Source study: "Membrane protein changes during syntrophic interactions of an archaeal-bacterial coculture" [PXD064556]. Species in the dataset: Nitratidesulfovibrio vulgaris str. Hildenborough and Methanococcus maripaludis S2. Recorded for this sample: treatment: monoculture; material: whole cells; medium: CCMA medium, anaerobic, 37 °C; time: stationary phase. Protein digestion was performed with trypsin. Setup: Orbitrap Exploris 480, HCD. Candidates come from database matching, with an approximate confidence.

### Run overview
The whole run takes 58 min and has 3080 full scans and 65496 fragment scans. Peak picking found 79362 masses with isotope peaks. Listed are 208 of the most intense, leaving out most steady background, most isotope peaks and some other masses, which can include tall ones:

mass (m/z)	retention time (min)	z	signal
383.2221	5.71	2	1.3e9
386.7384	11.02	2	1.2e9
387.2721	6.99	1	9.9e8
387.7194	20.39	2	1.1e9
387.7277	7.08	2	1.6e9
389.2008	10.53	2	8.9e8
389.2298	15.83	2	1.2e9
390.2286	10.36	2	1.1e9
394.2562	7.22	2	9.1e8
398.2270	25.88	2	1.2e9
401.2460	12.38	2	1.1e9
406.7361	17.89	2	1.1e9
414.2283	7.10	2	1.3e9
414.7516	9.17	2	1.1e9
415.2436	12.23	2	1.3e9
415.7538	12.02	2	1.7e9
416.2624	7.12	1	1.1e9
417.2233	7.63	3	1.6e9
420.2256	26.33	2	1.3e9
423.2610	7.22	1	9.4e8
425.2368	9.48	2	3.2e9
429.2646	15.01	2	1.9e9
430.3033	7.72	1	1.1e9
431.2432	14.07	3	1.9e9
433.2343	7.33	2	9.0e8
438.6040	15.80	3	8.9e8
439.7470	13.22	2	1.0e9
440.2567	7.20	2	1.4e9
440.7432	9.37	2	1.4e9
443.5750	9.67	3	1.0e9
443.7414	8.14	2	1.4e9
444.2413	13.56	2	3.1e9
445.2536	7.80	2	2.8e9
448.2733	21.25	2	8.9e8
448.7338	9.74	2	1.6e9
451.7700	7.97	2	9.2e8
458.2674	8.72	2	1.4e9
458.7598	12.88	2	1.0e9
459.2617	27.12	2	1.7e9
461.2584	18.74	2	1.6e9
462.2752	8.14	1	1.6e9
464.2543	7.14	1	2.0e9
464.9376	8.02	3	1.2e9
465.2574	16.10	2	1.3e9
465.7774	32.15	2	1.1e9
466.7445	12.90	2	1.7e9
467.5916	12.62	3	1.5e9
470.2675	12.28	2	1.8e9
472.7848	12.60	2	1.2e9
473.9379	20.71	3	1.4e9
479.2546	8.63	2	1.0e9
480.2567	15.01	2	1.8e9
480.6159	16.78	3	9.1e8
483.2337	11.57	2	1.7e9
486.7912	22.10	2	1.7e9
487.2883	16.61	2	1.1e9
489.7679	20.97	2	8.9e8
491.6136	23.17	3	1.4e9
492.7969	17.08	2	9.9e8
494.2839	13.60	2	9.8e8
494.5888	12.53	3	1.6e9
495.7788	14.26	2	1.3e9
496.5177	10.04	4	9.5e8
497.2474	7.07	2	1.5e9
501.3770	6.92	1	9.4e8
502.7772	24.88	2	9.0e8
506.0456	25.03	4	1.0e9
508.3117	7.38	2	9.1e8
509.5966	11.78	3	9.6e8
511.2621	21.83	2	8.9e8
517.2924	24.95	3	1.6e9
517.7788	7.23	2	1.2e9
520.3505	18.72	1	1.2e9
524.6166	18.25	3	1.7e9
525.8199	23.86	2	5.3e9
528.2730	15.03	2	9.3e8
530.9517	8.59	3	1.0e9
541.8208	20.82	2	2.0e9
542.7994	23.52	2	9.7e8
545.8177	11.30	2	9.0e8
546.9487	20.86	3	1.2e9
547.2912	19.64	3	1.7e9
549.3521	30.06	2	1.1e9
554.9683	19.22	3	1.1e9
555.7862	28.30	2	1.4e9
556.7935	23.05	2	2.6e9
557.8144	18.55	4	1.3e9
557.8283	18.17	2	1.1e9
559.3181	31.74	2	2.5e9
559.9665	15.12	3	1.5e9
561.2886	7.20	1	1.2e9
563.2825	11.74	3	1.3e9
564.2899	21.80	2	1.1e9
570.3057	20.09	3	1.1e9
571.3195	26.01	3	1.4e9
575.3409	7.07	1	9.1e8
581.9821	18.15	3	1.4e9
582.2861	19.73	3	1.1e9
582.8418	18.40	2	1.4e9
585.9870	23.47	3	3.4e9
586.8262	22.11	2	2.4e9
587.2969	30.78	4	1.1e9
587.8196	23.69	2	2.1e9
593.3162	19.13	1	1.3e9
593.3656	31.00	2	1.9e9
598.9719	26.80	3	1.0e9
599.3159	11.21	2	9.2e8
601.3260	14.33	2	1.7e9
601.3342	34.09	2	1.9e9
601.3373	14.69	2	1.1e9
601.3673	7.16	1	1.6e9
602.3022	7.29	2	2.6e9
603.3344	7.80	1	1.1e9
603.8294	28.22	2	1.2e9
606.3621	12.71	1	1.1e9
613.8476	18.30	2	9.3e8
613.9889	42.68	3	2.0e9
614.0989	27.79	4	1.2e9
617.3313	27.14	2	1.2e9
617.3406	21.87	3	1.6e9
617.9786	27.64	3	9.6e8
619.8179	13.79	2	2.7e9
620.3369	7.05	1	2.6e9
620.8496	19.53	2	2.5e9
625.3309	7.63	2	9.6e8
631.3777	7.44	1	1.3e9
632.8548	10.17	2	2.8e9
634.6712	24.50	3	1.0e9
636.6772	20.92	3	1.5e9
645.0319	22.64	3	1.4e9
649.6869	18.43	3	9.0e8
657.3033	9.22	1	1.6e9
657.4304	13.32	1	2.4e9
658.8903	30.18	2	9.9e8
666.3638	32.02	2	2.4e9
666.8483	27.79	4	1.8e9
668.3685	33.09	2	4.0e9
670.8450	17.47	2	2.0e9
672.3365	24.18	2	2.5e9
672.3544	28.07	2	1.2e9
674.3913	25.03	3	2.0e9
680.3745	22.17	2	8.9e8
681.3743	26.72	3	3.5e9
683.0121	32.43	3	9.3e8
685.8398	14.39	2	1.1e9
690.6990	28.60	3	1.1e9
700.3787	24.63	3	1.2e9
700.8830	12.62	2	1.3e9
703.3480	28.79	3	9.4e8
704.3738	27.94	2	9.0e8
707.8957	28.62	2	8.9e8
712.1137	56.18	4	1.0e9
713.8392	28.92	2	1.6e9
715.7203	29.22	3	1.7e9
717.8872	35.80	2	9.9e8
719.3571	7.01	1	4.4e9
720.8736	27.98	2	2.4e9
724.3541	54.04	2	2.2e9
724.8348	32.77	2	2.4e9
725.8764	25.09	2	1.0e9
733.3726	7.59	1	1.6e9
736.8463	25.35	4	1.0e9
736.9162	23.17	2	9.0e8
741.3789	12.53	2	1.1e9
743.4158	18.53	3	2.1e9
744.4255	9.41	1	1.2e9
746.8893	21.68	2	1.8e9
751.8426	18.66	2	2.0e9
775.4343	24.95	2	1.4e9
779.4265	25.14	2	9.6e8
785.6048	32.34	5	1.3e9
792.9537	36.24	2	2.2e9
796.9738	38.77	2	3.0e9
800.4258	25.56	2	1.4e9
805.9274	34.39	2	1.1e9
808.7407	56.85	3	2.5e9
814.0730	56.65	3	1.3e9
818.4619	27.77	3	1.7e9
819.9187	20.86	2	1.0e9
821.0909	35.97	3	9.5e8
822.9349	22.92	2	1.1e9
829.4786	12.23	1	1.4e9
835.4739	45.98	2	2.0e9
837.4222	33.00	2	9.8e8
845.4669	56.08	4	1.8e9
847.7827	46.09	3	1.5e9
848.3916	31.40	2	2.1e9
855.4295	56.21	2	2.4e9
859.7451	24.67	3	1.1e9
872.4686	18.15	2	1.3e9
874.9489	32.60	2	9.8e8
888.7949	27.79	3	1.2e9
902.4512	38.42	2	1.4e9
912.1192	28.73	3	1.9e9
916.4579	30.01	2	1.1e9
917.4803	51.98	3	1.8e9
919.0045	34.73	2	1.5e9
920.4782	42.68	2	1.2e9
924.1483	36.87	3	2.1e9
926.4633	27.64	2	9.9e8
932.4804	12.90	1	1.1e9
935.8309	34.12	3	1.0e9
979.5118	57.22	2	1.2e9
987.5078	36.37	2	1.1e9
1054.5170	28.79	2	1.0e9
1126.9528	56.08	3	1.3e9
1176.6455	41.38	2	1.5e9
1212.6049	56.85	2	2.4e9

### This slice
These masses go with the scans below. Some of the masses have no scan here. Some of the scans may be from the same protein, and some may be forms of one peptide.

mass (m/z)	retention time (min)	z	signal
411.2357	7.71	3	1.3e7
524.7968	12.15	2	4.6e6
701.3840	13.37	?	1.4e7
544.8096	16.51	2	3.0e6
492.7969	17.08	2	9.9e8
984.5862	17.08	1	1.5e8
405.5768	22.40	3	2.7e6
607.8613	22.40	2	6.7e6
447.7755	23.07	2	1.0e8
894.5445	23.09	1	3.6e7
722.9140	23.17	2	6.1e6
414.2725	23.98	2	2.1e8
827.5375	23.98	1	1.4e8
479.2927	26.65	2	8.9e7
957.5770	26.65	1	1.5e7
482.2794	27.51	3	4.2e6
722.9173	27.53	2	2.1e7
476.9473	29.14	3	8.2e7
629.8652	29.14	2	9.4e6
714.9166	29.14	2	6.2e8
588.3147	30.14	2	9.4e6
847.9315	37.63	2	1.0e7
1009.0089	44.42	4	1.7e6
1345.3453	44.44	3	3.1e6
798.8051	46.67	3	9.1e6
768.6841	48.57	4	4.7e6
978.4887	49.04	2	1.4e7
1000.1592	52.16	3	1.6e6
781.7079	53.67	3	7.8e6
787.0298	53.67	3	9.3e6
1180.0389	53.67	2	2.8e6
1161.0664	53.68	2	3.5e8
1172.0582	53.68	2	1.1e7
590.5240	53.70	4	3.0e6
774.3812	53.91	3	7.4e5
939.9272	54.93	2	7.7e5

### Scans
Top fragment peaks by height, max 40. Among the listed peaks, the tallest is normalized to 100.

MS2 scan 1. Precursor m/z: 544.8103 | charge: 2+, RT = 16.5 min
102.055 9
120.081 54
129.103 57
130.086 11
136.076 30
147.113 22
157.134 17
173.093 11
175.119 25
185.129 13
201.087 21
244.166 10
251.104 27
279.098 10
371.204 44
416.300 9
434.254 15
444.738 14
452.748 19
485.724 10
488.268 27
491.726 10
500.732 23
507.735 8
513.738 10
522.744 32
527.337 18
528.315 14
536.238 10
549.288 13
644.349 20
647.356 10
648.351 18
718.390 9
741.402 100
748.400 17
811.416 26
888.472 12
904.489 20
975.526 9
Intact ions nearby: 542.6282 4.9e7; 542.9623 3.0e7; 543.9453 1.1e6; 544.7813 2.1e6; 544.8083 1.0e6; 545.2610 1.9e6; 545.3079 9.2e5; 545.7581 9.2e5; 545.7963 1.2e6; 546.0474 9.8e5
Identified fragments: [(147.113, "y1 +K"), (748.400, "y6"), (904.489, "y8 +GV"), (452.748, "y8^2"), (975.526, "y9 +A"), (488.268, "y9^2"), (185.129, "b2 +LA"), (129.103, "y1-H2O"), (130.086, "y1-NH3"), (157.134, "a2")]
Peptide call: LAGVKDAWTK
Assignment confidence: medium
Protein: Small ribosomal subunit protein uS5 (rps5, Q6LXD3), if the peptide is right

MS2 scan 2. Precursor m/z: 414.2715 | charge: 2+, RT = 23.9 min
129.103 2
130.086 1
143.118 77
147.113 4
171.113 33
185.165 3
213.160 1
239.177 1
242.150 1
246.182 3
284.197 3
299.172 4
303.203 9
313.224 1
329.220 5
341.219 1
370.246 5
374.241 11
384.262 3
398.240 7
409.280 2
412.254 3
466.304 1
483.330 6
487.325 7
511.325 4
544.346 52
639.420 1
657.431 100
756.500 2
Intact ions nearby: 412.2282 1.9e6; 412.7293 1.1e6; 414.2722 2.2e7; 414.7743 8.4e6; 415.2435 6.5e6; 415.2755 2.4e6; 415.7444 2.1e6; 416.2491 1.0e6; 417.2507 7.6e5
Identified fragments: [(147.113, "y1 +K"), (246.182, "y2 +V"), (303.203, "y3 +G"), (374.241, "y4 +A"), (487.325, "y5 +L"), (544.346, "y6 +G"), (657.431, "y7 +L"), (329.220, "y7^2"), (756.500, "y8 +V"), (171.113, "b2 +AV"), (284.197, "b3 +L"), (341.219, "b4 +G"), (129.103, "y1-H2O"), (130.086, "y1-NH3"), (143.118, "a2"), (313.224, "a4"), (185.165, "int. VL-CO"), (213.160, "int. VL"), (242.150, "int. GLA"), (299.172, "int. GLAG")]
Peptide call: AVLGLAGVK
Assignment confidence: high
Protein: Small ribosomal subunit protein uS5 (rps5, Q6LXD3)

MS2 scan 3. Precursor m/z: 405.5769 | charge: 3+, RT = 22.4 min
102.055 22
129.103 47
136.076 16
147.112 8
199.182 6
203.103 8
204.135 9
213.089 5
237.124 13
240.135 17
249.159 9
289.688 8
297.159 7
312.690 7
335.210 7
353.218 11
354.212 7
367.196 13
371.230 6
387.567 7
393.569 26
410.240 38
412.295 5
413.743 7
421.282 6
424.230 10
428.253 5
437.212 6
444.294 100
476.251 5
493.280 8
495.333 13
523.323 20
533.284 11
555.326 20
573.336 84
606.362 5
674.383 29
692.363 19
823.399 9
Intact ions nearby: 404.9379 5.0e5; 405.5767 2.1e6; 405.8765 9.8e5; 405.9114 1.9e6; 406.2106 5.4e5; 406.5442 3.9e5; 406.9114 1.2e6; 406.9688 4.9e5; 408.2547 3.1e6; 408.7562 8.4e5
Identified fragments: [(444.294, "y4"), (573.336, "y5 +E"), (674.383, "y6 +T"), (371.230, "b3 +EKL"), (428.253, "b4 +G"), (555.326, "y5-H2O"), (413.743, "y8-H2O^2"), (240.135, "b2-H2O"), (353.218, "b3-H2O"), (410.240, "b4-H2O"), (523.323, "b5-H2O"), (312.690, "b6-H2O^2"), (102.055, "a1"), (412.295, "int. KLGL")]
Peptide call: EKLGLTEGRVL
Assignment confidence: high
Protein: Small ribosomal subunit protein uS5 (rps5, Q6LXD3)

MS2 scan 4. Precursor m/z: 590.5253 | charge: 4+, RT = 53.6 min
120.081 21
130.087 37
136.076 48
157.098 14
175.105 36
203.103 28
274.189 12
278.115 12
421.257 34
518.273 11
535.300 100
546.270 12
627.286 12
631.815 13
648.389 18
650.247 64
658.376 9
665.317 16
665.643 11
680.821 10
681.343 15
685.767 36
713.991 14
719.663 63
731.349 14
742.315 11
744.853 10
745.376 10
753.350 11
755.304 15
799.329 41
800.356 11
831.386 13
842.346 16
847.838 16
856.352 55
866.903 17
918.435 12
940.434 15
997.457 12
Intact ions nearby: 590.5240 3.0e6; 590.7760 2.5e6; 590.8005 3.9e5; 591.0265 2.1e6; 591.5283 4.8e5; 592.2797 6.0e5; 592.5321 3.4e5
Identified fragments: [(274.189, "y2 +VR"), (421.257, "y3 +F"), (535.300, "y4 +N"), (648.389, "y5 +L"), (680.821, "y11^2"), (731.349, "y12^2 +T"), (831.386, "y14^2 +EA"), (866.903, "y15^2 +A"), (940.434, "y16^2 +F"), (997.457, "y17^2 +N"), (203.103, "b2 +TT"), (627.286, "b5 +YNF"), (518.273, "y4-NH3"), (175.105, "a2"), (278.115, "int. YN"), (120.081, "F immonium"), (136.076, "Y immonium")]
Peptide call: TTYNFAEATFDALNNLNFVR with a calcium ion in place of two protons (+37.947 Da); the site is not settled
Assignment confidence: fairly high
Protein: Small ribosomal subunit protein uS5 (rps5, Q6LXD3)

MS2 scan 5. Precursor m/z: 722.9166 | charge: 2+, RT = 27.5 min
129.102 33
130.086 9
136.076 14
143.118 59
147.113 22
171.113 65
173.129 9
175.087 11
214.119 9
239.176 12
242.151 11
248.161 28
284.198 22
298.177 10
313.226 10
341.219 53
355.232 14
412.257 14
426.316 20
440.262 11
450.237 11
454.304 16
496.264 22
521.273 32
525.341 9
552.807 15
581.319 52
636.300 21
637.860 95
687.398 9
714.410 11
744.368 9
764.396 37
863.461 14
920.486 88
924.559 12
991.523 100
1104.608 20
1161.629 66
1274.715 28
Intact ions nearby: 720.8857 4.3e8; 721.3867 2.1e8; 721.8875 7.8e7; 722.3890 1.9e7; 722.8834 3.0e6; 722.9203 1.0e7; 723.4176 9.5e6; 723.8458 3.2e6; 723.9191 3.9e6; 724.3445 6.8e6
Relative to scan 2, the neutral mass is about 617.29 Da heavier. Recurring here: that scan's b2, b3, b4 and y1. Shifted by that mass: scan 2's y2 to 863.461 (y7 here), y3 to 920.486 (y8 here), y4 to 991.523 (y9 here), y5 to 1104.608 (y10 here), y6 to 1161.629 (y11 here).
Identified fragments: [(147.113, "y1 +K"), (248.161, "y2 +T"), (450.237, "y3 +W(+15.99)"), (521.273, "y4 +A"), (636.300, "y5 +D"), (764.396, "y6 +K"), (863.461, "y7 +V"), (920.486, "y8 +G"), (991.523, "y9 +A"), (496.264, "y9^2"), (1104.608, "y10 +L"), (552.807, "y10^2"), (1161.629, "y11 +G"), (581.319, "y11^2"), (1274.715, "y12 +L"), (637.860, "y12^2"), (687.398, "y13^2 +V"), (171.113, "b2 +AV"), (284.198, "b3 +L"), (341.219, "b4 +G"), (454.304, "b5 +L"), (525.341, "b6 +A"), (924.559, "b10"), (129.102, "y1-H2O"), (130.086, "y1-NH3"), (143.118, "a2"), (313.226, "a4"), (242.151, "int. GLA"), (355.232, "int. LGLA")]
Peptide call: AVLGLAGVKDAW(+15.99)TK
Assignment confidence: fairly high
Protein: Small ribosomal subunit protein uS5 (rps5, Q6LXD3)

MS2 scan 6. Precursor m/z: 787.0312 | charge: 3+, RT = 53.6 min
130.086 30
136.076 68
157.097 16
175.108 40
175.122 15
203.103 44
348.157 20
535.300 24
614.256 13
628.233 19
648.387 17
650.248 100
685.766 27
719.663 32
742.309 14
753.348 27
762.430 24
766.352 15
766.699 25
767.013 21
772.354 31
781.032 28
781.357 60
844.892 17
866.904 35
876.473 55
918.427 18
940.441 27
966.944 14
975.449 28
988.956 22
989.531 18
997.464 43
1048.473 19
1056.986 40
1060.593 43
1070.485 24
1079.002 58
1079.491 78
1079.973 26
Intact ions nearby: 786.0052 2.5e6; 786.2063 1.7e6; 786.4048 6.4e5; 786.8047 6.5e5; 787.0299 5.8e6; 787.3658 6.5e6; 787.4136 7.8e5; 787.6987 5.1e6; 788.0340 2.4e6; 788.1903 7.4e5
The same neutral mass as scan 4, in a different charge state and at about the same time. A modification may sit on another residue here, which would move the fragments between the two sites. The peaks in common include scan 4's b2, y4, y5, y15^2, y16^2 and y17^2.
Identified fragments: [(175.122, "y1 +R"), (535.300, "y4 +NFV"), (648.387, "y5 +L"), (762.430, "y6 +N"), (876.473, "y7 +N"), (1060.593, "y9 +AL"), (866.904, "y15^2"), (940.441, "y16^2 +F"), (997.464, "y17^2 +N"), (1079.002, "y18^2 +Y"), (719.663, "y18^3"), (753.348, "y19^3 +T"), (203.103, "b2 +TT"), (988.956, "y17-NH3^2"), (1070.485, "y18-NH3^2"), (348.157, "b3-H2O"), (175.108, "a2"), (781.032, "prec-H2O^3"), (781.357, "prec-NH3^3"), (136.076, "Y immonium")]
Peptide call: TTYNFAEATFDALNNLNFVR plus a calcium ion in place of two protons (+37.947 Da), site not determined
Assignment confidence: fairly high
Protein: Small ribosomal subunit protein uS5 (rps5, Q6LXD3)

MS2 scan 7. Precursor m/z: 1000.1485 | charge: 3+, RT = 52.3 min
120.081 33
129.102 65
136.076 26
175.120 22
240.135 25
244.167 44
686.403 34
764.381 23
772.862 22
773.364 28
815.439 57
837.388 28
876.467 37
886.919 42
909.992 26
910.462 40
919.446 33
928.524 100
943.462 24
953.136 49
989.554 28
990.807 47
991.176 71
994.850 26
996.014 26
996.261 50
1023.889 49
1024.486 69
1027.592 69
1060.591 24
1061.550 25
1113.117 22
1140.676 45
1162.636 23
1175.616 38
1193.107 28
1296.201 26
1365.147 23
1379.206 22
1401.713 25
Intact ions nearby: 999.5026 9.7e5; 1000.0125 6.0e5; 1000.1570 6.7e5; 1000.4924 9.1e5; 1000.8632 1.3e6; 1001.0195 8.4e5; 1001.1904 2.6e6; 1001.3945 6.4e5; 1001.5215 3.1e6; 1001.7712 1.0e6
Against scan 6, this peptide measures about 639.35 Da heavier. The peaks in common include scan 6's y1, y7 and y9.
Identified fragments: [(175.120, "y1 +R"), (876.467, "y7"), (989.554, "y8 +L"), (1060.591, "y9 +A"), (1175.616, "y10 +D"), (120.081, "F immonium"), (136.076, "Y immonium")]
Peptide call: TFGDTRTTYNFAEATFDALNNLNFVR
Assignment confidence: low
Protein: Small ribosomal subunit protein uS5 (rps5, Q6LXD3), if the peptide is right

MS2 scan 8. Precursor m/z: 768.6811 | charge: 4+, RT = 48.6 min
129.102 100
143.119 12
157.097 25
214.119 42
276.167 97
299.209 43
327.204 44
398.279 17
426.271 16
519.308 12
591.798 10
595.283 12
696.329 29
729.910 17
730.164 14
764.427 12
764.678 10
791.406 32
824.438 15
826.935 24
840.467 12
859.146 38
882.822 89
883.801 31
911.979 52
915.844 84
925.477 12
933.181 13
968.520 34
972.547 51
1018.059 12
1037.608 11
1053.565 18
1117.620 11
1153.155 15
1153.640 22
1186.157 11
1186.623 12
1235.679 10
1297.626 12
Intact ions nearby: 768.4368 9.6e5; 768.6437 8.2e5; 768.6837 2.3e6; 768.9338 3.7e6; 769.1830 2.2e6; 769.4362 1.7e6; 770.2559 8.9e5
Identified fragments: [(276.167, "y2 +TR"), (595.283, "y5 +FGD"), (696.329, "y6 +T"), (824.438, "y7 +K"), (925.477, "y8 +T"), (591.798, "y10^2 +AW"), (1297.626, "y11 +D"), (791.406, "y14^2 +GVK"), (826.935, "y15^2 +A"), (911.979, "y17^2 +GL"), (968.520, "y18^2 +L"), (1018.059, "y19^2 +V"), (1053.565, "y20^2 +A"), (1117.620, "y21^2 +K"), (1153.155, "y22^2 +A"), (859.146, "y25^3 +GNV"), (882.822, "y26^3 +A"), (915.844, "y27^3 +V"), (972.547, "y29^3 +GL"), (157.097, "b2 +GV"), (214.119, "b3 +G"), (327.204, "b4 +L"), (426.271, "b5 +V"), (1037.608, "b12"), (519.308, "b12^2"), (129.102, "a2"), (299.209, "a4"), (398.279, "a5"), (764.427, "prec-NH3^4"), (764.678, "prec-NH3^4 iso1")]
Peptide call: GVGLVAGNVAKAVLGLAGVKDAWTKTFGDTR
Assignment confidence: high
Protein: Small ribosomal subunit protein uS5 (rps5, Q6LXD3)

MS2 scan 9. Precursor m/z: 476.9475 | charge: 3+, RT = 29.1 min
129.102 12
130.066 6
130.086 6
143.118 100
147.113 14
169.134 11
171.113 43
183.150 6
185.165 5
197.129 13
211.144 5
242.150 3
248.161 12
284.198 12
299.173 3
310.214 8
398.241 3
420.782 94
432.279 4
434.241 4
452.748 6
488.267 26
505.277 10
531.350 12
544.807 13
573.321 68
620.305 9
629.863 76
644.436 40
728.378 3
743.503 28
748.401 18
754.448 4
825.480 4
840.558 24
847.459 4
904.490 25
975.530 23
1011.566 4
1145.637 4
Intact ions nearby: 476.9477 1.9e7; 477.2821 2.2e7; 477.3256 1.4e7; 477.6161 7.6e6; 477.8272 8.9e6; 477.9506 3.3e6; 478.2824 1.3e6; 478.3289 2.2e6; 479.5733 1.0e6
Against scan 5, this peptide measures about 16.00 Da lighter. The peaks in common include scan 5's b2, b3, y1 and y2. Moved by the same mass: that scan's y3 to 434.241, y4 to 505.277, y5 to 620.305, y6 to 748.401, y8 to 904.490.
Identified fragments: [(147.113, "y1 +K"), (248.161, "y2 +T"), (434.241, "y3 +W"), (505.277, "y4 +A"), (620.305, "y5 +D"), (748.401, "y6 +K"), (904.490, "y8 +GV"), (452.748, "y8^2"), (975.530, "y9 +A"), (488.267, "y9^2"), (544.807, "y10^2 +L"), (1145.637, "y11 +G"), (573.321, "y11^2"), (629.863, "y12^2 +L"), (171.113, "b2 +AV"), (284.198, "b3 +L"), (129.102, "y1-H2O"), (130.086, "y1-NH3"), (143.118, "a2"), (242.150, "int. GLA"), (299.173, "int. GLAG")]
Peptide call: AVLGLAGVKDAWTK
Assignment confidence: high
Protein: Small ribosomal subunit protein uS5 (rps5, Q6LXD3)
Probably co-isolated: IPVIVATLK, 2+, precursor 477.33. Ions: b2 211.144, b3 310.214, y4 432.279, y5 531.350, y6 644.436, y7 743.503, y8 840.558

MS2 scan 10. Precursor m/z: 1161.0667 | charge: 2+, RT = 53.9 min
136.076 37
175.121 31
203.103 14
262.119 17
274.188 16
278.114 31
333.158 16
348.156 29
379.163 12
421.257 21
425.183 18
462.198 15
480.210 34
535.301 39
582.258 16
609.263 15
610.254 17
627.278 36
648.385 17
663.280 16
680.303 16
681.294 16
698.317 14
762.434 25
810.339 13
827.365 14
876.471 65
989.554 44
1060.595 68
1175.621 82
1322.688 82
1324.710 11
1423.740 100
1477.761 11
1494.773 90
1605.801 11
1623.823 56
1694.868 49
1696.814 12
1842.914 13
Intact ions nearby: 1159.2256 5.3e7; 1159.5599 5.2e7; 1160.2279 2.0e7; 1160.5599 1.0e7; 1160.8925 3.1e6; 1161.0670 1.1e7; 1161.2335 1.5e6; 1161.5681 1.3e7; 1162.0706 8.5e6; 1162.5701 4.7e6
Compared with scan 6, the neutral mass is about 37.95 Da lighter. Shared peaks include scan 6's b2, y1, y4, y5, y6, y7 and y9.
Identified fragments: [(175.121, "y1 +R"), (274.188, "y2 +V"), (421.257, "y3 +F"), (535.301, "y4 +N"), (648.385, "y5 +L"), (762.434, "y6 +N"), (876.471, "y7 +N"), (989.554, "y8 +L"), (1060.595, "y9 +A"), (1175.621, "y10 +D"), (1322.688, "y11 +F"), (1423.740, "y12 +T"), (1494.773, "y13 +A"), (1623.823, "y14 +E"), (1694.868, "y15 +A"), (203.103, "b2 +TT"), (480.210, "b4 +YN"), (627.278, "b5 +F"), (698.317, "b6 +A"), (827.365, "b7 +E"), (1477.761, "y13-NH3"), (1605.801, "y14-H2O"), (348.156, "b3-H2O"), (462.198, "b4-H2O"), (609.263, "b5-H2O"), (610.254, "b5-NH3"), (680.303, "b6-H2O"), (681.294, "b6-NH3"), (810.339, "b7-NH3"), (262.119, "int. NF"), (278.114, "int. YN"), (333.158, "int. NFA"), (379.163, "int. TYN"), (425.183, "int. YNF"), (136.076, "Y immonium")]
Peptide call: TTYNFAEATFDALNNLNFVR
Assignment confidence: high
Protein: Small ribosomal subunit protein uS5 (rps5, Q6LXD3)

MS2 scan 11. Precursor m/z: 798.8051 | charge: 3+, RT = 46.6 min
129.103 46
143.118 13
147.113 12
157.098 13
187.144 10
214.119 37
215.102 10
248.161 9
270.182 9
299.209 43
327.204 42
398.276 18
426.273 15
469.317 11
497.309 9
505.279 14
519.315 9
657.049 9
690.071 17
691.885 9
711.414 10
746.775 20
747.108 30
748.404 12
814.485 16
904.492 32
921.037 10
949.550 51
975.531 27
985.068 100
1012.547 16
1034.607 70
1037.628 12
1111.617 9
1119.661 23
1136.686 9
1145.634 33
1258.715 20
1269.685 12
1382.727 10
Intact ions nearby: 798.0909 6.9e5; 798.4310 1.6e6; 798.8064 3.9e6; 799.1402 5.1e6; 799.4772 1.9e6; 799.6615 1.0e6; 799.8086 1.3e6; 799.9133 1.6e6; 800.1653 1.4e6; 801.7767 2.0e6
Against scan 8, the neutral mass is about 677.30 Da lighter. Recurring here: that scan's b2, b3, b4, b5 and b12^2. Shifted by that mass, divided by the ion's charge: that scan's y29^3 to 746.775 (y23^3 here).
Identified fragments: [(147.113, "y1 +K"), (248.161, "y2 +T"), (505.279, "y4 +AW"), (748.404, "y6 +KD"), (904.492, "y8 +GV"), (975.531, "y9 +A"), (1145.634, "y11 +GL"), (1258.715, "y12 +L"), (814.485, "y16^2"), (921.037, "y18^2 +NV"), (949.550, "y19^2 +G"), (985.068, "y20^2 +A"), (1034.607, "y21^2 +V"), (1119.661, "y23^2 +GL"), (746.775, "y23^3"), (157.098, "b2 +GV"), (214.119, "b3 +G"), (327.204, "b4 +L"), (426.273, "b5 +V"), (497.309, "b6 +A"), (519.315, "b12^2"), (1136.686, "b13 +V"), (129.103, "a2"), (299.209, "a4"), (398.276, "a5"), (469.317, "a6"), (270.182, "int. VGL"), (747.108, "y23^3 iso1")]
Peptide call: GVGLVAGNVAKAVLGLAGVKDAWTK
Assignment confidence: high
Protein: Small ribosomal subunit protein uS5 (rps5, Q6LXD3)

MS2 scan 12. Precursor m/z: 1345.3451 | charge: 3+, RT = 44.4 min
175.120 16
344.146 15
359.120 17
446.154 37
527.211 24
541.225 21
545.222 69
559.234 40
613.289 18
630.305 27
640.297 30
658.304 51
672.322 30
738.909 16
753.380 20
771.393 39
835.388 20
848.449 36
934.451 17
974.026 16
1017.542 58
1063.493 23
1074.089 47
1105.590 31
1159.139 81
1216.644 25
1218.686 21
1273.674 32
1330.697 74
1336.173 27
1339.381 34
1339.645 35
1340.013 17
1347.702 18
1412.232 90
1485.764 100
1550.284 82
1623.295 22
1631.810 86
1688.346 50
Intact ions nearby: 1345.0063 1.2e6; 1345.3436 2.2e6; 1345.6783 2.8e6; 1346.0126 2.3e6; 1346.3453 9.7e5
Identified fragments: [(175.120, "y1 +R"), (848.449, "y7"), (1105.590, "y10 +SGI"), (1218.686, "y11 +L"), (1347.702, "y12 +E"), (974.026, "y17^2"), (1017.542, "y18^2 +S"), (1074.089, "y19^2 +L"), (1159.139, "y21^2 +GI"), (1216.644, "y22^2 +D"), (1273.674, "y23^2 +N"), (1330.697, "y24^2 +N"), (1412.232, "y25^2 +Y"), (1485.764, "y26^2 +F"), (1550.284, "y27^2 +E"), (1631.810, "y28^2 +Y"), (1688.346, "y29^2 +L"), (545.222, "b5"), (658.304, "b6 +I"), (771.393, "b7 +L"), (934.451, "b8 +Y"), (1063.493, "b9 +E"), (1623.295, "y28-NH3^2"), (527.211, "b5-H2O"), (640.297, "b6-H2O"), (753.380, "b7-H2O"), (344.146, "int. DDI"), (359.120, "int. QDD"), (446.154, "int. SQDD")]
Peptide call: VSQDDILYEFYNNDGILSTEQLKELSGISKEESIR isolated at M+1
Assignment confidence: high
Protein: Uncharacterized protein (MMP0717, Q6LZB2)

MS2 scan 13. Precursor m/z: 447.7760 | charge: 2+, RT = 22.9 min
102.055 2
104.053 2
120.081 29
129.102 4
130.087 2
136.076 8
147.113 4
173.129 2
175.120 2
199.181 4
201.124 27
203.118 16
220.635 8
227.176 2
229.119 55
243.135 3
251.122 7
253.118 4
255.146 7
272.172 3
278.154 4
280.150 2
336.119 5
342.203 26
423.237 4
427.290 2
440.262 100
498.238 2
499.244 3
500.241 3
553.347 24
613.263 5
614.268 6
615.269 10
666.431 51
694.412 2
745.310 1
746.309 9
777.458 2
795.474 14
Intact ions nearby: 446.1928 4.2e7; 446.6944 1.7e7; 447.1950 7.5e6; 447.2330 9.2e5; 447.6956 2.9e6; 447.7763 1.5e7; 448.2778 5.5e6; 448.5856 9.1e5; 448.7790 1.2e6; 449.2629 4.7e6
Identified fragments: [(175.120, "y1 +R"), (272.172, "y2 +P"), (440.262, "y4 +PA"), (220.635, "y4^2"), (553.347, "y5 +L"), (666.431, "y6 +L"), (795.474, "y7 +E"), (229.119, "b2 +VE"), (342.203, "b3 +L"), (255.146, "y2-NH3"), (423.237, "y4-NH3"), (777.458, "y7-H2O"), (201.124, "a2"), (199.181, "int. LL-CO"), (227.176, "int. LL"), (243.135, "int. EL"), (102.055, "E immonium")]
Peptide call: VELLPAPR
Assignment confidence: high
Protein: Small ribosomal subunit protein uS5 (rps5, Q6LXD3)

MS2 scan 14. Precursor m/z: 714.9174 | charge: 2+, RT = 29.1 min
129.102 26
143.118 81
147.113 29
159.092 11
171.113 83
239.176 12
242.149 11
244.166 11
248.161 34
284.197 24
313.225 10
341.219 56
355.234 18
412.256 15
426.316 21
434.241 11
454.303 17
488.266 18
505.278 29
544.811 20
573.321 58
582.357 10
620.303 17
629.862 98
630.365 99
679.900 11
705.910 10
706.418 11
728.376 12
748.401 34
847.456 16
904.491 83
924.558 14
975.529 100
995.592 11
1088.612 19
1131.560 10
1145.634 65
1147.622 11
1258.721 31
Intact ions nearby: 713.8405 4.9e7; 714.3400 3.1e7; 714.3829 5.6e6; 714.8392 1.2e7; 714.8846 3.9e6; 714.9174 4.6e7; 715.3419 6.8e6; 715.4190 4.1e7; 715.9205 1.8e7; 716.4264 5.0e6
Same neutral mass as scan 9, in a different charge state and at about the same time. The peaks in common include that scan's y6, y8, y9, y9^2, y10^2, y11, y11^2 and y12^2.
Identified fragments: [(147.113, "y1 +K"), (248.161, "y2 +T"), (434.241, "y3 +W"), (505.278, "y4 +A"), (620.303, "y5 +D"), (748.401, "y6 +K"), (904.491, "y8 +GV"), (975.529, "y9 +A"), (488.266, "y9^2"), (1088.612, "y10 +L"), (544.811, "y10^2"), (1145.634, "y11 +G"), (573.321, "y11^2"), (1258.721, "y12 +L"), (629.862, "y12^2"), (171.113, "b2 +AV"), (284.197, "b3 +L"), (341.219, "b4 +G"), (454.303, "b5 +L"), (582.357, "b7 +AG"), (924.558, "b10 +VKD"), (995.592, "b11 +A"), (129.102, "y1-H2O"), (143.118, "a2"), (313.225, "a4"), (705.910, "prec-H2O^2"), (242.149, "int. GLA"), (355.234, "int. LGLA"), (159.092, "W immonium"), (630.365, "y12^2 iso1"), (706.418, "prec-H2O^2 iso1")]
Peptide call: AVLGLAGVKDAWTK
Assignment confidence: high
Protein: Small ribosomal subunit protein uS5 (rps5, Q6LXD3)

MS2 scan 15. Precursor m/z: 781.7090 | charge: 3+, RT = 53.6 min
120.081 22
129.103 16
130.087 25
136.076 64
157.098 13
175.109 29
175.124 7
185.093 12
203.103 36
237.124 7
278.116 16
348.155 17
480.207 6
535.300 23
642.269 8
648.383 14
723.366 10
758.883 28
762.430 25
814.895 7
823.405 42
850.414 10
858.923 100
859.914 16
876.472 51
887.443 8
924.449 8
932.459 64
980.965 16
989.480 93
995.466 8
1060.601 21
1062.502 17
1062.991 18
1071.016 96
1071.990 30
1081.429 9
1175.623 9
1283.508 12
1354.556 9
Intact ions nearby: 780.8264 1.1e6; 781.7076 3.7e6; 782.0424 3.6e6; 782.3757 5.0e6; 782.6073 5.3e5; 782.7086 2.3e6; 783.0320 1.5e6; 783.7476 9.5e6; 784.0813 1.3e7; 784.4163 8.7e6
Against scan 10, the neutral mass is about 21.99 Da heavier. The peaks in common include scan 10's b2, b4, y4, y5, y6, y7 and y9.
Identified fragments: [(535.300, "y4"), (648.383, "y5 +L"), (762.430, "y6 +N"), (876.472, "y7 +N"), (1060.601, "y9 +AL"), (723.366, "y12^2 +TFD(+21.98)"), (758.883, "y13^2 +A"), (823.405, "y14^2 +E"), (858.923, "y15^2 +A"), (932.459, "y16^2 +F"), (989.480, "y17^2 +N"), (1071.016, "y18^2 +Y"), (203.103, "b2 +TT"), (480.207, "b4 +YN"), (1354.556, "b12"), (814.895, "y14-NH3^2"), (850.414, "y15-NH3^2"), (980.965, "y17-NH3^2"), (1062.502, "y18-NH3^2"), (185.093, "b2-H2O"), (348.155, "b3-H2O"), (175.109, "a2"), (278.116, "int. YN"), (120.081, "F immonium"), (136.076, "Y immonium")]
Peptide call: TTYNFAEATFDALNNLNFVR, carrying a sodium ion in place of a proton (+21.982 Da) at an undetermined site
Assignment confidence: fairly high
Protein: Small ribosomal subunit protein uS5 (rps5, Q6LXD3)

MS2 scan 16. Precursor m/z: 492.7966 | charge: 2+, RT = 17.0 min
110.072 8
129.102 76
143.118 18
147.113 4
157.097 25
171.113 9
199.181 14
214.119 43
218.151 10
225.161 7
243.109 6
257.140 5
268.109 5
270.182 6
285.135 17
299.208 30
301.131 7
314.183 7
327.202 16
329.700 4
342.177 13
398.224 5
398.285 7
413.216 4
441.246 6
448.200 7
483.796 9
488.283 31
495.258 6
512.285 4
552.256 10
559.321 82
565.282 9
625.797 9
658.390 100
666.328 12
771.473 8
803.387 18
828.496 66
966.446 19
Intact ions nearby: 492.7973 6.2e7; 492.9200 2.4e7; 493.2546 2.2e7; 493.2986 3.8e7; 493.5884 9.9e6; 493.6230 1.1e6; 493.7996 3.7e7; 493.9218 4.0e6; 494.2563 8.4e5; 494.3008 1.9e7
Against scan 11, the neutral mass is about 1409.81 Da lighter. The peaks in common include that scan's b2, b3, b4 and y1. Moved by the same mass, divided by the ion's charge: scan 11's y21^2 to 329.700 (y7^2 here).
Identified fragments: [(147.113, "y1 +K"), (218.151, "y2 +A"), (488.283, "y5 +GNV"), (559.321, "y6 +A"), (658.390, "y7 +V"), (329.700, "y7^2"), (771.473, "y8 +L"), (828.496, "y9 +G"), (157.097, "b2 +GV"), (214.119, "b3 +G"), (327.202, "b4 +L"), (299.208, "y3-H2O"), (129.102, "a2"), (483.796, "prec-H2O^2"), (143.118, "int. GL-CO"), (171.113, "int. GL"), (243.109, "int. AGN"), (270.182, "int. VGL"), (342.177, "int. VAGN")]
Peptide call: GVGLVAGNVAK
Assignment confidence: high
Protein: Small ribosomal subunit protein uS5 (rps5, Q6LXD3)
Probably co-isolated: IIFHYHTGTMTR, 3+, precursor 492.92. Ions: y5 565.282, y6 666.328, y7 803.387, y8 966.446

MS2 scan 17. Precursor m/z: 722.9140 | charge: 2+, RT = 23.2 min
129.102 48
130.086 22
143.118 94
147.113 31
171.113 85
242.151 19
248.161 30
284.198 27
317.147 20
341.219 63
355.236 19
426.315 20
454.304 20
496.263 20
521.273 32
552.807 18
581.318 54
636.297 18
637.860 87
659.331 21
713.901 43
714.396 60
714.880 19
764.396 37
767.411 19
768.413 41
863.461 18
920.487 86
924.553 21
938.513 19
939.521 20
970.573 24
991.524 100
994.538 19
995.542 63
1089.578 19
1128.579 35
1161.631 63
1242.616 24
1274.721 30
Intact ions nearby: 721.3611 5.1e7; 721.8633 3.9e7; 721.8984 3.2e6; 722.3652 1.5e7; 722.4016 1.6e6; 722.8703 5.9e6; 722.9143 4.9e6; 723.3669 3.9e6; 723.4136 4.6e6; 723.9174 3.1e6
Same precursor as scan 5, but 4 min earlier. Shared peaks include scan 5's y8, y9, y9^2, y10^2, y11, y11^2, y12 and y12^2.
Identified fragments: [(147.113, "y1 +K"), (248.161, "y2 +T"), (521.273, "y4 +AW(+15.99)"), (636.297, "y5 +D"), (764.396, "y6 +K"), (863.461, "y7 +V"), (920.487, "y8 +G"), (991.524, "y9 +A"), (496.263, "y9^2"), (552.807, "y10^2 +L"), (1161.631, "y11 +G"), (581.318, "y11^2"), (1274.721, "y12 +L"), (637.860, "y12^2"), (171.113, "b2 +AV"), (284.198, "b3 +L"), (341.219, "b4 +G"), (454.304, "b5 +L"), (924.553, "b10"), (129.102, "y1-H2O"), (130.086, "y1-NH3"), (143.118, "a2"), (713.901, "prec-H2O^2"), (714.396, "prec-NH3^2"), (242.151, "int. GLA"), (355.236, "int. LGLA")]
Peptide call: AVLGLAGVKDAW(+15.99)TK
Assignment confidence: medium
Protein: Small ribosomal subunit protein uS5 (rps5, Q6LXD3), if the peptide is right

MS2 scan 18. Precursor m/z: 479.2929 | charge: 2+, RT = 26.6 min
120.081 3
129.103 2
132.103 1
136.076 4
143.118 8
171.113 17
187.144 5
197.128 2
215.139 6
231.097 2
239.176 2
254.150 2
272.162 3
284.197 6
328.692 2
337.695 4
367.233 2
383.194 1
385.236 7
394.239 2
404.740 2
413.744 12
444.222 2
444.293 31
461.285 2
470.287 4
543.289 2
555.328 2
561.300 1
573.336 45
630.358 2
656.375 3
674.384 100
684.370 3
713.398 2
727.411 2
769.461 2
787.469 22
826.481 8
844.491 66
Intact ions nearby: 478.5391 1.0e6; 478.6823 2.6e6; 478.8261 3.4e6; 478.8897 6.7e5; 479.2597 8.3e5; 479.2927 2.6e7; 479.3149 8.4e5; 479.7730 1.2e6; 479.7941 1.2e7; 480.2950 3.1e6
Compared with scan 3, this peptide measures about 257.14 Da lighter. Recurring here: scan 3's y4, y5 and y6. Moved by the same mass: that scan's b4 to 171.113 (b2 here).
Identified fragments: [(132.103, "y1 +L"), (444.293, "y4 +GRV"), (573.336, "y5 +E"), (674.384, "y6 +T"), (337.695, "y6^2"), (787.469, "y7 +L"), (394.239, "y7^2"), (844.491, "y8 +G"), (171.113, "b2 +LG"), (284.197, "b3 +L"), (727.411, "b7"), (826.481, "b8 +V"), (413.744, "b8^2"), (555.328, "y5-H2O"), (656.375, "y6-H2O"), (328.692, "y6-H2O^2"), (769.461, "y7-H2O"), (385.236, "y7-H2O^2"), (367.233, "b4-H2O"), (404.740, "b8-H2O^2"), (143.118, "a2"), (470.287, "prec-H2O^2"), (187.144, "int. LT-CO"), (197.128, "int. LT-H2O"), (215.139, "int. LT"), (231.097, "int. TE"), (254.150, "int. GLT-H2O"), (272.162, "int. GLT"), (444.222, "int. TEGR")]
Peptide call: LGLTEGRVL
Assignment confidence: high
Protein: Small ribosomal subunit protein uS5 (rps5, Q6LXD3)

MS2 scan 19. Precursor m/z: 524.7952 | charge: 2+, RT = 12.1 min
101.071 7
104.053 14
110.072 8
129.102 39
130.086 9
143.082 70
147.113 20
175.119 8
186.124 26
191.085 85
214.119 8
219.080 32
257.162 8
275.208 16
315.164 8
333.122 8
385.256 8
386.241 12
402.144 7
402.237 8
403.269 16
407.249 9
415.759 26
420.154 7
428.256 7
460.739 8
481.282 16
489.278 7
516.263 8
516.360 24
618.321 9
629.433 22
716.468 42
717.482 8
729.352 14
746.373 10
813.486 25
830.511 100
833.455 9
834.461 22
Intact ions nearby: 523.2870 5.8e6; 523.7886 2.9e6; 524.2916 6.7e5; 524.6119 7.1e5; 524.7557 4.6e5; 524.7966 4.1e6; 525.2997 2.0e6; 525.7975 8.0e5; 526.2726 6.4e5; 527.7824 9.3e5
Identified fragments: [(147.113, "y1 +K"), (275.208, "y2 +K"), (403.269, "y3 +Q"), (516.360, "y4 +I"), (629.433, "y5 +L"), (716.468, "y6 +S"), (830.511, "y7 +N"), (415.759, "y7^2"), (481.282, "y8^2 +M"), (219.080, "b2 +SM"), (333.122, "b3 +N"), (420.154, "b4 +S"), (129.102, "y1-H2O"), (130.086, "y1-NH3"), (385.256, "y3-H2O"), (386.241, "y3-NH3"), (813.486, "y7-NH3"), (407.249, "y7-NH3^2"), (402.144, "b4-H2O"), (191.085, "a2"), (257.162, "int. QK"), (315.164, "int. NSL"), (101.071, "Q immonium"), (104.053, "M immonium")]
Peptide call: SMNSLIQKK
Assignment confidence: high
Protein: Uncharacterized protein (MMP0717, Q6LZB2)

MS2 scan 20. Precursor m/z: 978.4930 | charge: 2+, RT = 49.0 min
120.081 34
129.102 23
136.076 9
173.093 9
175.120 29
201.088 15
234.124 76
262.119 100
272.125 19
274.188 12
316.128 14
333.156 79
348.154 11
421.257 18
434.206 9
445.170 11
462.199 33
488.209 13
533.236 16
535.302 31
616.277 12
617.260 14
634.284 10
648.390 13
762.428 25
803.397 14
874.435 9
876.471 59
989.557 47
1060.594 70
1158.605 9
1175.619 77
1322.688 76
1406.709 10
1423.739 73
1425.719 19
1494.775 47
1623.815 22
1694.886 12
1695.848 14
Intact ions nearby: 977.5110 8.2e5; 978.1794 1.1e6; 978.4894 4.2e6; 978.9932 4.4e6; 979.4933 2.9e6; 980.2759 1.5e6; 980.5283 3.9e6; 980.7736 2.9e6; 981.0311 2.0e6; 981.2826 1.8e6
Compared with scan 10, this peptide measures about 365.15 Da lighter. The peaks in common include that scan's y7, y8, y9, y10, y11, y12, y13 and y14.
Identified fragments: [(175.120, "y1 +R"), (274.188, "y2 +V"), (421.257, "y3 +F"), (535.302, "y4 +N"), (648.390, "y5 +L"), (762.428, "y6 +N"), (876.471, "y7 +N"), (989.557, "y8 +L"), (1060.594, "y9 +A"), (1175.619, "y10 +D"), (1322.688, "y11 +F"), (1423.739, "y12 +T"), (1494.775, "y13 +A"), (1623.815, "y14 +E"), (262.119, "b2 +NF"), (333.156, "b3 +A"), (462.199, "b4 +E"), (533.236, "b5 +A"), (634.284, "b6 +T"), (1406.709, "y12-NH3"), (316.128, "b3-NH3"), (445.170, "b4-NH3"), (616.277, "b6-H2O"), (617.260, "b6-NH3"), (234.124, "a2"), (434.206, "a4"), (173.093, "int. AT"), (201.088, "int. AE"), (272.125, "int. AEA"), (348.154, "int. FAE"), (120.081, "F immonium")]
Peptide call: NFAEATFDALNNLNFVR
Assignment confidence: high
Protein: Small ribosomal subunit protein uS5 (rps5, Q6LXD3)

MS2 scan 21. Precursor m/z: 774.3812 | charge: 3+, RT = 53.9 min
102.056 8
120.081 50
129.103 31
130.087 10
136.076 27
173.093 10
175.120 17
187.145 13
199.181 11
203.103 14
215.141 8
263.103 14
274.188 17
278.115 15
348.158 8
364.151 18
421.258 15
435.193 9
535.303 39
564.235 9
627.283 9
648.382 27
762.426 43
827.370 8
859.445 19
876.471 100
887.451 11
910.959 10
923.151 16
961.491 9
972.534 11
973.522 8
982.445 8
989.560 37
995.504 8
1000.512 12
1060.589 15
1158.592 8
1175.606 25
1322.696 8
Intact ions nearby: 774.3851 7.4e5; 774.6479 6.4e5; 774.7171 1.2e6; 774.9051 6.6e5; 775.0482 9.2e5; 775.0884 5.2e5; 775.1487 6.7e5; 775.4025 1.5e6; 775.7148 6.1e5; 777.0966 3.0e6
The same neutral mass as scan 10, at another charge and at about the same time. Shared peaks include that scan's y4, y5, y6, y7, y8, y9, y10 and y11.
Identified fragments: [(175.120, "y1 +R"), (274.188, "y2 +V"), (421.258, "y3 +F"), (535.303, "y4 +N"), (648.382, "y5 +L"), (762.426, "y6 +N"), (876.471, "y7 +N"), (989.560, "y8 +L"), (1060.589, "y9 +A"), (1175.606, "y10 +D"), (1322.696, "y11 +F"), (203.103, "b2 +TT"), (627.283, "b5 +YNF"), (827.370, "b7 +AE"), (859.445, "y7-NH3"), (972.534, "y8-NH3"), (1158.592, "y10-NH3"), (348.158, "b3-H2O"), (173.093, "int. AT"), (263.103, "int. FD"), (278.115, "int. YN"), (364.151, "int. TFD"), (435.193, "int. ATFD"), (102.056, "E immonium"), (120.081, "F immonium"), (136.076, "Y immonium")]
Peptide call: TTYNFAEATFDALNNLNFVR
Assignment confidence: high
Protein: Small ribosomal subunit protein uS5 (rps5, Q6LXD3)

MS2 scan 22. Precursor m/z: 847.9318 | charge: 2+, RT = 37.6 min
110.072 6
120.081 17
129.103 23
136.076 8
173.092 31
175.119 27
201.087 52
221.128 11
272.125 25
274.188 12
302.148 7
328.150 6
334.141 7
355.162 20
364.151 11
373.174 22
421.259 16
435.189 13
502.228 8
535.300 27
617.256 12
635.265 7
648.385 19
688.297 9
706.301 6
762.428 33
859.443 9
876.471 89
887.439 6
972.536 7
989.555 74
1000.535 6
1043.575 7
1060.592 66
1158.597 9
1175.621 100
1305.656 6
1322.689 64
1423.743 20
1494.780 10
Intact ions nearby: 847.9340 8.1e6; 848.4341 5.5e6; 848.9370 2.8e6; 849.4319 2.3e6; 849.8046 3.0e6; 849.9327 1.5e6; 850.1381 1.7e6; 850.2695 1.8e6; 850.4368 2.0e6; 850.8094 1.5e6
Relative to scan 20, this peptide measures about 261.12 Da lighter. The peaks in common include scan 20's y6, y7, y8, y9, y10, y11, y12 and y13.
Identified fragments: [(175.119, "y1 +R"), (274.188, "y2 +V"), (421.259, "y3 +F"), (535.300, "y4 +N"), (648.385, "y5 +L"), (762.428, "y6 +N"), (876.471, "y7 +N"), (989.555, "y8 +L"), (1060.592, "y9 +A"), (1175.621, "y10 +D"), (1322.689, "y11 +F"), (1423.743, "y12 +T"), (1494.780, "y13 +A"), (201.087, "b2 +AE"), (272.125, "b3 +A"), (373.174, "b4 +T"), (635.265, "b6 +FD"), (706.301, "b7 +A"), (859.443, "y7-NH3"), (972.536, "y8-NH3"), (1043.575, "y9-NH3"), (1158.597, "y10-NH3"), (1305.656, "y11-NH3"), (355.162, "b4-H2O"), (502.228, "b5-H2O"), (617.256, "b6-H2O"), (688.297, "b7-H2O"), (173.092, "a2"), (334.141, "int. FDA"), (364.151, "int. TFD"), (435.189, "int. ATFD"), (120.081, "F immonium")]
Peptide call: AEATFDALNNLNFVR
Assignment confidence: high
Protein: Small ribosomal subunit protein uS5 (rps5, Q6LXD3)

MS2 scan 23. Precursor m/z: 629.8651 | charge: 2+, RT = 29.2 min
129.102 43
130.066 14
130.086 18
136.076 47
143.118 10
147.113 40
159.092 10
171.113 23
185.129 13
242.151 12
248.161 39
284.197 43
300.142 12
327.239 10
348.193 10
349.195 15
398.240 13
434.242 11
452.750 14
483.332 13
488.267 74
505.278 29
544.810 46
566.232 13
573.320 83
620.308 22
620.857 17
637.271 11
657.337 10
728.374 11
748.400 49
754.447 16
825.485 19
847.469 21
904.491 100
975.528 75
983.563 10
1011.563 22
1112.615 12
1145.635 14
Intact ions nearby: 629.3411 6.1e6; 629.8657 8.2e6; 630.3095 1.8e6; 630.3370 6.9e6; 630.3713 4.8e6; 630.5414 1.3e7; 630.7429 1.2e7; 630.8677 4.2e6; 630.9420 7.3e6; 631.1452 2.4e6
Compared with scan 14, the neutral mass is about 170.10 Da lighter. The two peak together, so the shorter may have broken off the longer in the ion source. Shared peaks include scan 14's y5, y6, y8, y9, y9^2, y10^2, y11 and y11^2. Shifted by that mass: scan 14's b4 to 171.113 (b2 here), b5 to 284.197 (b3 here), b10 to 754.447 (b8 here), b11 to 825.485 (b9 here).
Identified fragments: [(147.113, "y1 +K"), (248.161, "y2 +T"), (434.242, "y3 +W"), (505.278, "y4 +A"), (620.308, "y5 +D"), (748.400, "y6 +K"), (847.469, "y7 +V"), (904.491, "y8 +G"), (452.750, "y8^2"), (975.528, "y9 +A"), (488.267, "y9^2"), (544.810, "y10^2 +L"), (1145.635, "y11 +G"), (573.320, "y11^2"), (171.113, "b2 +LG"), (284.197, "b3 +L"), (754.447, "b8"), (825.485, "b9 +A"), (1011.563, "b10 +W"), (1112.615, "b11 +T"), (129.102, "y1-H2O"), (130.086, "y1-NH3"), (143.118, "a2"), (983.563, "a10"), (620.857, "prec-H2O^2"), (185.129, "int. LA"), (242.151, "int. GLA"), (159.092, "W immonium")]
Peptide call: LGLAGVKDAWTK
Assignment confidence: high
Protein: Small ribosomal subunit protein uS5 (rps5, Q6LXD3)

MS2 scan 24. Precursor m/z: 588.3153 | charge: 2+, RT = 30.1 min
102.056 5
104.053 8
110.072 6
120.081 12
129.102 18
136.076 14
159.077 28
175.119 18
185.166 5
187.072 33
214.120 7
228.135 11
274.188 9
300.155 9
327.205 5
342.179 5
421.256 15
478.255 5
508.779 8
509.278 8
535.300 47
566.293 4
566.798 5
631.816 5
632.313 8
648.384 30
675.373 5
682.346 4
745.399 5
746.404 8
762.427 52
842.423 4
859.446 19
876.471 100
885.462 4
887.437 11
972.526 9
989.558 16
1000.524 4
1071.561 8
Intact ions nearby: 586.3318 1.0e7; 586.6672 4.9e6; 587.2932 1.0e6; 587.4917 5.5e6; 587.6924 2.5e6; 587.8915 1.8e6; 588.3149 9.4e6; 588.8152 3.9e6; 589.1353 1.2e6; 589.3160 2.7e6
Against scan 22, the neutral mass is about 519.23 Da lighter. Recurring here: scan 22's y1, y2, y3, y4, y5, y6, y7 and y8. Shifted by that mass: scan 22's b7 to 187.072 (b2 here).
Identified fragments: [(175.119, "y1 +R"), (274.188, "y2 +V"), (421.256, "y3 +F"), (535.300, "y4 +N"), (648.384, "y5 +L"), (762.427, "y6 +N"), (876.471, "y7 +N"), (989.558, "y8 +L"), (187.072, "b2 +DA"), (300.155, "b3 +L"), (745.399, "y6-NH3"), (859.446, "y7-NH3"), (972.526, "y8-NH3"), (159.077, "a2"), (228.135, "int. LN"), (342.179, "int. LNN"), (120.081, "F immonium")]
Peptide call: DALNNLNFVR
Assignment confidence: high
Protein: Small ribosomal subunit protein uS5 (rps5, Q6LXD3)

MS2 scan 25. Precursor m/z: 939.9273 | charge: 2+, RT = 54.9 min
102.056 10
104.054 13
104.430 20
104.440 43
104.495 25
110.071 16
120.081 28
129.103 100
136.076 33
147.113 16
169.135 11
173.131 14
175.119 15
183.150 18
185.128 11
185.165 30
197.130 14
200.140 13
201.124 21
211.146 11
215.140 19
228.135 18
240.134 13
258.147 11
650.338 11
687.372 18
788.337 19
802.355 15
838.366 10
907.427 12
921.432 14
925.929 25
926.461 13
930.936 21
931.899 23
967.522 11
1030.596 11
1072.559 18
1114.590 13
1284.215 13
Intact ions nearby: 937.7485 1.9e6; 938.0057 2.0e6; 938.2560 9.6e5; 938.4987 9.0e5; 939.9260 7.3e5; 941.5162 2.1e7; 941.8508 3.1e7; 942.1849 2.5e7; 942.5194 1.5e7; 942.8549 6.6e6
Identified fragments: no assignments
Peptide call: no reliable match

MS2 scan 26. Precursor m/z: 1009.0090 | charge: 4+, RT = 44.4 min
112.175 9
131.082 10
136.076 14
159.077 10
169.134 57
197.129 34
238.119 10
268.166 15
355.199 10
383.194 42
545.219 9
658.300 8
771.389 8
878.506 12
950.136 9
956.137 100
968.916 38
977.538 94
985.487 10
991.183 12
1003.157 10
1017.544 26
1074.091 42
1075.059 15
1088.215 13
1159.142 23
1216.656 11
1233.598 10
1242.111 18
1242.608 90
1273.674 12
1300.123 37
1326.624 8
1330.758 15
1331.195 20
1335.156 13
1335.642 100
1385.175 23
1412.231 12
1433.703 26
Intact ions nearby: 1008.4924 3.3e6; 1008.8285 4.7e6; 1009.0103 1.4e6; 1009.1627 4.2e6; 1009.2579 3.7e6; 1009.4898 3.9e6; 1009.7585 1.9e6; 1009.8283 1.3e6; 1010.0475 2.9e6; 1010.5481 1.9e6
Identified fragments: [(1017.544, "y18^2"), (1074.091, "y19^2 +L"), (1159.142, "y21^2 +GI"), (1216.656, "y22^2 +D"), (1273.674, "y23^2 +N"), (1412.231, "y25^2 +YN"), (1088.215, "y28^3 +YEF"), (545.219, "b5"), (771.389, "b7 +IL"), (136.076, "Y immonium")]
Peptide call: VSQDDILYEFYNNDGILSTEQLKELSGISKEESIR
Assignment confidence: fairly high
Protein: Uncharacterized protein (MMP0717, Q6LZB2)

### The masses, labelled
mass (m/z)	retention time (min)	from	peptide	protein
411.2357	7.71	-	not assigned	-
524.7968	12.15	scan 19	SMNSLIQKK	Uncharacterized protein (Q6LZB2)
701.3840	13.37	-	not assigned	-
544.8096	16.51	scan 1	LAGVKDAWTK (uncertain)	rps5, if the peptide is right
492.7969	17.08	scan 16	GVGLVAGNVAK	rps5
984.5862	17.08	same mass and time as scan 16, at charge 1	GVGLVAGNVAK	rps5
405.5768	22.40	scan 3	EKLGLTEGRVL	rps5
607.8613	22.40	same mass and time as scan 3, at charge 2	EKLGLTEGRVL	rps5
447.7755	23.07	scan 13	VELLPAPR	rps5
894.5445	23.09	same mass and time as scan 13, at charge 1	VELLPAPR	rps5
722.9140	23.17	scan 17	AVLGLAGVKDAW(+15.99)TK (uncertain)	rps5, if the peptide is right
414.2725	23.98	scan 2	AVLGLAGVK	rps5
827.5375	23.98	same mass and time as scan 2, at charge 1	AVLGLAGVK	rps5
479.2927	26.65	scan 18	LGLTEGRVL	rps5
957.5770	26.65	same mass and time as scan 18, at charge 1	LGLTEGRVL	rps5
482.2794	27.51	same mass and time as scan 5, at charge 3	AVLGLAGVKDAW(+15.99)TK	rps5
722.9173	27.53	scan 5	AVLGLAGVKDAW(+15.99)TK	rps5
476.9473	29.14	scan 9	AVLGLAGVKDAWTK	rps5
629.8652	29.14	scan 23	LGLAGVKDAWTK	rps5
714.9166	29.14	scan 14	AVLGLAGVKDAWTK	rps5
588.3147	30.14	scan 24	DALNNLNFVR	rps5
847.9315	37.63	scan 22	AEATFDALNNLNFVR	rps5
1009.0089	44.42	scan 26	VSQDDILYEFYNNDGILSTEQLKELSGISKEESIR	Uncharacterized protein (Q6LZB2)
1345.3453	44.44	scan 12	VSQDDILYEFYNNDGILSTEQLKELSGISKEESIR isolated at M+1	Uncharacterized protein (Q6LZB2)
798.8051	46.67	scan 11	GVGLVAGNVAKAVLGLAGVKDAWTK	rps5
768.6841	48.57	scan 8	GVGLVAGNVAKAVLGLAGVKDAWTKTFGDTR	rps5
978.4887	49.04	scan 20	NFAEATFDALNNLNFVR	rps5
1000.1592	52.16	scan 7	TFGDTRTTYNFAEATFDALNNLNFVR (uncertain)	rps5, if the peptide is right
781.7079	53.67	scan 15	TTYNFAEATFDALNNLNFVR plus a sodium ion in place of a proton (+21.982 Da), site not determined	rps5
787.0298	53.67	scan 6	TTYNFAEATFDALNNLNFVR plus a calcium ion in place of two protons (+37.947 Da), site not determined	rps5
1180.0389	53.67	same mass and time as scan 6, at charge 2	TTYNFAEATFDALNNLNFVR + a calcium ion in place of two protons (+37.947 Da) (site open)	rps5
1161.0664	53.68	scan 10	TTYNFAEATFDALNNLNFVR	rps5
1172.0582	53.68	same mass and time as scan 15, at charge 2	TTYNFAEATFDALNNLNFVR + a sodium ion in place of a proton (+21.982 Da) (site open)	rps5
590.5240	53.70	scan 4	TTYNFAEATFDALNNLNFVR plus a calcium ion in place of two protons (+37.947 Da), site not determined	rps5
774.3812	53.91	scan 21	TTYNFAEATFDALNNLNFVR	rps5
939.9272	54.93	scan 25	not assigned	-

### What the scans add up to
- Scans 2, 3, 4, 5, 6, 8, 9, 10, 11, 13, 14, 15, 16, 18, 20, 21, 22, 23 and 24: 13 peptides of Small ribosomal subunit protein uS5 (rps5, Q6LXD3). These scans cover residues 150-208 and 215-225 of its 225 residues. Scans 1, 7 and 17 may belong here too.
- Scans 12, 19 and 26: 2 peptides of Uncharacterized protein (MMP0717, Q6LZB2). These scans cover residues 2-36 and 41-49 of its 178 residues.